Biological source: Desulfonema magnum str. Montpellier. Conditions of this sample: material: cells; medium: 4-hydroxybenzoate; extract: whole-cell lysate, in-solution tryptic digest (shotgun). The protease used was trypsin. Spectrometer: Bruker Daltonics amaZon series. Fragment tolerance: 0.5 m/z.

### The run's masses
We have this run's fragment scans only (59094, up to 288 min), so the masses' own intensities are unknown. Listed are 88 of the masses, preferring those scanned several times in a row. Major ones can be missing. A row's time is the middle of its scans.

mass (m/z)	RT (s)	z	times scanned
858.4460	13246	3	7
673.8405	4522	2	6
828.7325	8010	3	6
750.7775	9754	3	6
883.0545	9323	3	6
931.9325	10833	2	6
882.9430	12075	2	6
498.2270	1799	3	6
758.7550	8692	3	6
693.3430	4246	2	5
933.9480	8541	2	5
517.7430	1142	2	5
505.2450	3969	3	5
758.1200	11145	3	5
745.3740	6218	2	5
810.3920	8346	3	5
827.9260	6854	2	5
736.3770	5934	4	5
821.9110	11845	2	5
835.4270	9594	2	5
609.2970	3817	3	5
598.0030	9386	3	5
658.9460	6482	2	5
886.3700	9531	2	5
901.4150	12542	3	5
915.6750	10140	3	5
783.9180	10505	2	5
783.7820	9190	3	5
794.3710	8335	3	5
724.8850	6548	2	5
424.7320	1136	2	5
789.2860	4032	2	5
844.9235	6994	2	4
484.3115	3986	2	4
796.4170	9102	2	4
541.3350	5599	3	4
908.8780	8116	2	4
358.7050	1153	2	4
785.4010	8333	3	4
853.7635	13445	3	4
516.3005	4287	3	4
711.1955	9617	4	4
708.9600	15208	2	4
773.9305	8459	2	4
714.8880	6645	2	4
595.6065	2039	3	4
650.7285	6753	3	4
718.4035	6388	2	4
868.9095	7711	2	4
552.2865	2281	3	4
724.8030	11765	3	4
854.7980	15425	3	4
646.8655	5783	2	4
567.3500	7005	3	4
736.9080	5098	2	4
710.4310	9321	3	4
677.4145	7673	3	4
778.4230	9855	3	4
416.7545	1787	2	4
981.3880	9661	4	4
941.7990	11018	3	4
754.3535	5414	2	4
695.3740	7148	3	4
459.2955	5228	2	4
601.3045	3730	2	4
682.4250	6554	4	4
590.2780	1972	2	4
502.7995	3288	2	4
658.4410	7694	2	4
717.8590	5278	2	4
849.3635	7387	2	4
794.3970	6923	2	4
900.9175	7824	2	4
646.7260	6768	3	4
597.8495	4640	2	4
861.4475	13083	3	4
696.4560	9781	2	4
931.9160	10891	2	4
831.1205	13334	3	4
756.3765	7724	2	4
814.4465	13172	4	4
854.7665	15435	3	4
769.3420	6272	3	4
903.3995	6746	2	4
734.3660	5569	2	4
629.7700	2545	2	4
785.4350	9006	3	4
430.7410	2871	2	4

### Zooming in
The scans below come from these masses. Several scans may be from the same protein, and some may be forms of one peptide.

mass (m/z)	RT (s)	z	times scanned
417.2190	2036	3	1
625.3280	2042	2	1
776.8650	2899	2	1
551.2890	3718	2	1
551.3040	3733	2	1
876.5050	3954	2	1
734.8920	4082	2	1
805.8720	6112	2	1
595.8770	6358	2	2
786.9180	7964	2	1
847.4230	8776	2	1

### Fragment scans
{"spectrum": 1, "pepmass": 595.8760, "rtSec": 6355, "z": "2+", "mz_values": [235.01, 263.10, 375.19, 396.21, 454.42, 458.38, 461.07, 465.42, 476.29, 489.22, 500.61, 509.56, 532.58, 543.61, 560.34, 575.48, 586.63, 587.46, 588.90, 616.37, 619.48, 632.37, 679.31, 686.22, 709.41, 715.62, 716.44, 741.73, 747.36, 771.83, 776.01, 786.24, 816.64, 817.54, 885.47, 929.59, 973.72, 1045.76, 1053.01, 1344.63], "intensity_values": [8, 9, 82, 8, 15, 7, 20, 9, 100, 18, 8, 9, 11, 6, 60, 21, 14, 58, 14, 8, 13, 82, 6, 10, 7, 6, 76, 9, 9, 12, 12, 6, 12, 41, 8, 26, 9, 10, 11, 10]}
Candidate peptides:
* RAFTKSVIIR (confidence 0.75)
Marked peaks:
b3: 375.19
b4-18: 458.38
b4: 476.29
y4: 500.61
y5: 587.46
y6: 715.62
y7: 816.64
b8-18: 885.47

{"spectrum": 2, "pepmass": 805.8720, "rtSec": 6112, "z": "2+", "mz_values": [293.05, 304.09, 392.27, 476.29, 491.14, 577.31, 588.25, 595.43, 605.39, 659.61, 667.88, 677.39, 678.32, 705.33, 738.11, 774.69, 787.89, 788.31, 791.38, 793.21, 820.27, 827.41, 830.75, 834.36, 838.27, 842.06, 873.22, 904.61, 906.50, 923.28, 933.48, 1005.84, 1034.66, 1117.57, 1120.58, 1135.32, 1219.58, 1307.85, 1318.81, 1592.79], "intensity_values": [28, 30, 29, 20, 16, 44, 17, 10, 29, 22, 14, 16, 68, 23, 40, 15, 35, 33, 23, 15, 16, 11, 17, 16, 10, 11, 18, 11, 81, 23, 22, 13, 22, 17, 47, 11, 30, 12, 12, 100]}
Candidate peptides:
* YEVVDVDLTTGDER (confidence 0.99)
Marked peaks:
b2: 293.05
y2: 304.09
b3: 392.27
y4: 476.29
b4: 491.14
y5: 577.31
b5-18: 588.25
a6: 677.39
y6: 678.32
b6: 705.33
y7: 791.38
b7: 820.27
y8: 906.50
b8: 933.48
b9: 1034.66
b10-18: 1117.57
y10: 1120.58
y11: 1219.58
y12: 1318.81

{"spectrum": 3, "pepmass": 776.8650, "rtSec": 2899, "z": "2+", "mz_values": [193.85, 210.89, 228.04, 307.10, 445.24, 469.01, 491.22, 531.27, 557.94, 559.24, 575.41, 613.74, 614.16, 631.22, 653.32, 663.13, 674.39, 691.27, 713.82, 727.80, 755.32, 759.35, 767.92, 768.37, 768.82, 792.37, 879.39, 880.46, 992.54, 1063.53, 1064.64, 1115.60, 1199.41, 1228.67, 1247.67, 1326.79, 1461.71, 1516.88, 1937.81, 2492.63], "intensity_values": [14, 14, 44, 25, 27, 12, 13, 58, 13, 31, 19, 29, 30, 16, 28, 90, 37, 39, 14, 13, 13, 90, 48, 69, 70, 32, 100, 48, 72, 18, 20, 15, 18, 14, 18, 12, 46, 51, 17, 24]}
Candidate peptides:
* VQVYALSTC(+57.02)SHC(+57.02)K (confidence 0.99)
Marked peaks:
b2: 228.04
y2: 307.10
y4: 531.27
y10^2: 614.16
y11^2: 663.13
b6: 674.39
y5: 691.27
y12^2: 727.80
p-18^2: 767.92
p-17^2: 768.82
y6: 792.37
y7: 879.39
y7+i: 880.46
y8: 992.54
y9: 1063.53
b11-18: 1228.67

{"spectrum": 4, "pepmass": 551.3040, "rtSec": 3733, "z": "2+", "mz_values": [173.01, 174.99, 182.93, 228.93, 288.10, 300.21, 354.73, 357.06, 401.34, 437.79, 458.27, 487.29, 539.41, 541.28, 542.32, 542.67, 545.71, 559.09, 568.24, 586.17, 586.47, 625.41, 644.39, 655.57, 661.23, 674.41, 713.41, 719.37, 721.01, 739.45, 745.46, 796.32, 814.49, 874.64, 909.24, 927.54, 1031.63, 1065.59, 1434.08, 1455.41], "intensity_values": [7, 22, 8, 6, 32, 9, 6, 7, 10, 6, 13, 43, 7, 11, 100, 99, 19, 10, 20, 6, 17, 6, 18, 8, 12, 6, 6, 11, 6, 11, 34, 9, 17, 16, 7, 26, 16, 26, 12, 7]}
Candidate peptides:
* GAVETQDLIR (confidence 0.99)
Marked peaks:
y1: 174.99
y2: 288.10
y3: 401.34
y7^2: 437.79
b5: 458.27
y8^2: 487.29
p-18^2: 542.32
b6-18: 568.24
b6: 586.47
y5: 644.39
y6: 745.46
b8-18: 796.32
b8: 814.49
y7: 874.64
b9: 927.54

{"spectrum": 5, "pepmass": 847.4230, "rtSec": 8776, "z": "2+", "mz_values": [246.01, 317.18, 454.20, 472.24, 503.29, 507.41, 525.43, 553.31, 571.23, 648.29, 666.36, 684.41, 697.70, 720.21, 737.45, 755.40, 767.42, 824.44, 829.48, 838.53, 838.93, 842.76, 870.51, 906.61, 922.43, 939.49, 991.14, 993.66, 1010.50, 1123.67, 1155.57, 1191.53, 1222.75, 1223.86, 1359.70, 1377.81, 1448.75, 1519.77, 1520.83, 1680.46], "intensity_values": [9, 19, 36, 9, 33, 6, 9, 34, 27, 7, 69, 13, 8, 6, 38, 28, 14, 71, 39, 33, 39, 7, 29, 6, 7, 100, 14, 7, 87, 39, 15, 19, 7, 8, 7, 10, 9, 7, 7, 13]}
Candidate peptides:
* EGIGDVLADGTYWAAR (confidence 0.99)
Marked peaks:
y2: 246.01
y3: 317.18
b5-18: 454.20
b5: 472.24
y4: 503.29
b6-18: 553.31
b6: 571.23
y5-18: 648.29
y5: 666.36
b7: 684.41
y13^2: 697.70
b8-18: 737.45
b8: 755.40
y6: 767.42
y7: 824.44
p-18^2: 838.53
b9: 870.51
y8-17: 922.43
y8: 939.49
y9-17: 993.66
y9: 1010.50
y10: 1123.67
b12: 1191.53
y11: 1222.75
b13-18: 1359.70
b13: 1377.81
b14: 1448.75
b15: 1519.77
b15+i: 1520.83

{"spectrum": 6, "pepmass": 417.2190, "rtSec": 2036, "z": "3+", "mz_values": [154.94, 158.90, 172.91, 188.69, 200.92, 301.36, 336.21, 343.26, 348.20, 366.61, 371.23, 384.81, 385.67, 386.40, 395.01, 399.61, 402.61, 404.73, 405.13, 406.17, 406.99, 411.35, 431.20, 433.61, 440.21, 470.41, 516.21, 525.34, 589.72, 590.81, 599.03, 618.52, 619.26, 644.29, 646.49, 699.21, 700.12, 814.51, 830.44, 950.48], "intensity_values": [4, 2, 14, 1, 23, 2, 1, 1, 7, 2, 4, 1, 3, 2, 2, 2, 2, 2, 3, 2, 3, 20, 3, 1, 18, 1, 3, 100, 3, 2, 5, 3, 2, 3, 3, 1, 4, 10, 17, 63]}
Candidate peptides:
* AEVAAIGPAGEHK (confidence 0.99)
Marked peaks:
a2: 172.91
b2: 200.92
y7^2: 348.20
b4: 371.23
p-18^3: 411.35
y9-18^2: 431.20
y9^2: 440.21
y11^2: 525.34
y12^2: 589.72
y10: 950.48

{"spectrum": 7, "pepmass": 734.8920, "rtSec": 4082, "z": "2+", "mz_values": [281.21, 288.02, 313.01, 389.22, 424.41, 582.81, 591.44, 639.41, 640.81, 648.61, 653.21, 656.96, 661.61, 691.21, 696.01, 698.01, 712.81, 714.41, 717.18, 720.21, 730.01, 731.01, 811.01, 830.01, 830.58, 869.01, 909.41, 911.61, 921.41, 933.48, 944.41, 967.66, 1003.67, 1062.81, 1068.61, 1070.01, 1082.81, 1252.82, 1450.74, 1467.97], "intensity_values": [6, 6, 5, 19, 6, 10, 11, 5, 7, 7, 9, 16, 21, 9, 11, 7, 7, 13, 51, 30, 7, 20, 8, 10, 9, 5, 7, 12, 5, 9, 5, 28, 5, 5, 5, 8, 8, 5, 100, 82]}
Candidate peptides:
* GVMLTHTNLIGNAK (confidence 0.99)
Marked peaks:
b3: 288.02
y4: 389.22
y11^2: 591.44
b6: 639.41
y12^2: 656.96
y8: 830.58
y9 or b9: 967.66
b10-18: 1062.81
y10: 1068.61

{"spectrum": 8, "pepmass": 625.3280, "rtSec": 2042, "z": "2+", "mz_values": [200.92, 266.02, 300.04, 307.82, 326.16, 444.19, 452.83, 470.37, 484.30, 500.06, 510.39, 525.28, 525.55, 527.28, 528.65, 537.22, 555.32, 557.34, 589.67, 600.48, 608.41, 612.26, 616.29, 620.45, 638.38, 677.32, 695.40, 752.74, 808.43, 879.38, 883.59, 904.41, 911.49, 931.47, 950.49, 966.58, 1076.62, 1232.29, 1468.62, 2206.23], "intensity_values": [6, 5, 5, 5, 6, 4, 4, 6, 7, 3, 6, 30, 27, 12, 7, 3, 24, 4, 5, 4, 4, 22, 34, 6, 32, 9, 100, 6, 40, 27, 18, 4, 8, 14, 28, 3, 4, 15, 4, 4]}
The same neutral mass as scan 6, at another charge and at about the same time. The peaks in common include that scan's b2, y10, y11^2 and y12^2.
Candidate peptides:
* AEVAAIGPAGEHK (confidence 0.99)
Marked peaks:
b2: 200.92
y2-18: 266.02
b3: 300.04
y4: 470.37
y11^2: 525.28
a6: 527.28
b6-18: 537.22
b6: 555.32
y12^2: 589.67
b7: 612.26
p-18^2: 616.29
y6-18: 620.45
y6: 638.38
y7-18: 677.32
y7: 695.40
y8: 808.43
y9: 879.38
y10: 950.49
b11: 966.58

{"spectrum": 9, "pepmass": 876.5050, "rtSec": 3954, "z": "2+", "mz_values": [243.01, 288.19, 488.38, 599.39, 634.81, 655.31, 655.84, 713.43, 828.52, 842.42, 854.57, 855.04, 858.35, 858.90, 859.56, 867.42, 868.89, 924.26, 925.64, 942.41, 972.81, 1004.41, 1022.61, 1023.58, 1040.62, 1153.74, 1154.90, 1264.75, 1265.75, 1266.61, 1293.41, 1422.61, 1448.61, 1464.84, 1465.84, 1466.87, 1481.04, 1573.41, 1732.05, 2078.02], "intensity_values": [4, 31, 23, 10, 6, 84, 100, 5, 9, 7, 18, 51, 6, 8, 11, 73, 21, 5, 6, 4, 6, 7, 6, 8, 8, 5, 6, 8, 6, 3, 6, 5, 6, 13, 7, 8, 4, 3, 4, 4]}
Candidate peptides:
* QAQGTLLERRSHSLR (confidence 0.65)
Marked peaks:
y2: 288.19
y5 or b6: 599.39
p-18^2: 867.42
y8-18: 1022.61
y8-17: 1023.58
y8: 1040.62
b13: 1464.84
b13+i: 1465.84

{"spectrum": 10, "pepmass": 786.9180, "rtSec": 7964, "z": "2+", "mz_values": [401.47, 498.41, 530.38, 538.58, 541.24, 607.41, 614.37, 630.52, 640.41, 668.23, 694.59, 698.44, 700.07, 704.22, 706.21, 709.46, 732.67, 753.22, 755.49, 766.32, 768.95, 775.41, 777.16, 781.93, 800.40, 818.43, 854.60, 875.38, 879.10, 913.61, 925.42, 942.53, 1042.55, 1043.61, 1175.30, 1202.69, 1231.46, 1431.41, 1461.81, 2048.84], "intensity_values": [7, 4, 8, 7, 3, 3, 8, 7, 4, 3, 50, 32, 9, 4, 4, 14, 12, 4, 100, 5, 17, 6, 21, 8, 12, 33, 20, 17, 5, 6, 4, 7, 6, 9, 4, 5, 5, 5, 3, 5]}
Candidate peptides:
* IAWC(+57.02)TSVGPAELLR (confidence 0.99)
Marked peaks:
y3: 401.47
y4: 530.38
b5-18: 614.37
y12^2: 694.59
y6: 698.44
y7: 755.49
b7-18: 800.40
b7: 818.43
y8: 854.60
b8: 875.38
y10: 1042.55
b10: 1043.61
y11: 1202.69

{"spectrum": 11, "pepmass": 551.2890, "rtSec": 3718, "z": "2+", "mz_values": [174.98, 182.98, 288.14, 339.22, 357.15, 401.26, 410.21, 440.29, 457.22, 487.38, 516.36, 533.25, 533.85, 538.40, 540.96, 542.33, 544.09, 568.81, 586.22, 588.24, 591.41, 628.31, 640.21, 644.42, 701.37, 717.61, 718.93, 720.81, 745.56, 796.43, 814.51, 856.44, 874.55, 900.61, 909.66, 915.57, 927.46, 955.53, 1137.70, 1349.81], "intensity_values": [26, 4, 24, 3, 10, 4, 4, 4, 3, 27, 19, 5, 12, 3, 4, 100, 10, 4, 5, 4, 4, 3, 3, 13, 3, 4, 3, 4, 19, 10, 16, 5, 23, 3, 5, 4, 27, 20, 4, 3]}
The same precursor as scan 4 and at about the same time. Recurring here: that scan's b9, y1, y2, y3, y5, y6, y7 and y8^2.
Candidate peptides:
* GAVETQDLIR (confidence 0.99)
Marked peaks:
y1: 174.98
y2: 288.14
b4-18: 339.22
b4: 357.15
y3: 401.26
b5-18: 440.29
y8^2: 487.38
y4: 516.36
p-18^2: 542.33
b6: 586.22
y5: 644.42
b7: 701.37
y6: 745.56
b8-18: 796.43
b8: 814.51
y7-18: 856.44
y7: 874.55
b9-18: 909.66
b9: 927.46
y8-18: 955.53

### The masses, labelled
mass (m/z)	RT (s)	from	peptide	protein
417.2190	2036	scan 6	AEVAAIGPAGEHK	bamB
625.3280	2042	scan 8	AEVAAIGPAGEHK	bamB
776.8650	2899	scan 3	VQVYALSTC(+57.02)SHC(+57.02)K	Glutaredoxin (A0A975GSC8)
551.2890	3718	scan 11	GAVETQDLIR	bamB
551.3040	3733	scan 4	GAVETQDLIR	bamB
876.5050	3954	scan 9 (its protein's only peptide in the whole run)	QAQGTLLERRSHSLR (uncertain)	Uncharacterized protein (A0A975BW51), if the peptide is right (rests on one peptide)
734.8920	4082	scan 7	GVMLTHTNLIGNAK	AMP binding domains-containing protein (A0A975GNE0)
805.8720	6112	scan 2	YEVVDVDLTTGDER	Glutaredoxin (A0A975GSC8)
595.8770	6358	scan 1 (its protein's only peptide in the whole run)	RAFTKSVIIR (uncertain)	Uncharacterized protein (A0A975BX93), if the peptide is right (rests on one peptide)
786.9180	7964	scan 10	IAWC(+57.02)TSVGPAELLR	2-hydroxyglutaryl-CoA dehydratase, D-component (A0A975GME0)
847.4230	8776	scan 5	EGIGDVLADGTYWAAR	bamB

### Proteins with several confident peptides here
- Scans 2 and 3: 2 peptides of Glutaredoxin (dnm_078560, A0A975GSC8). These scans cover residues 6-18 and 31-44 of its 84 residues.
- Scans 4, 5, 6, 8 and 11: 3 peptides of Tungsten-containing aldehyde:ferredoxin oxidoreductase (bamB, A0A975BT57). These scans cover residues 142-151, 159-171 and 400-415 of its 656 residues.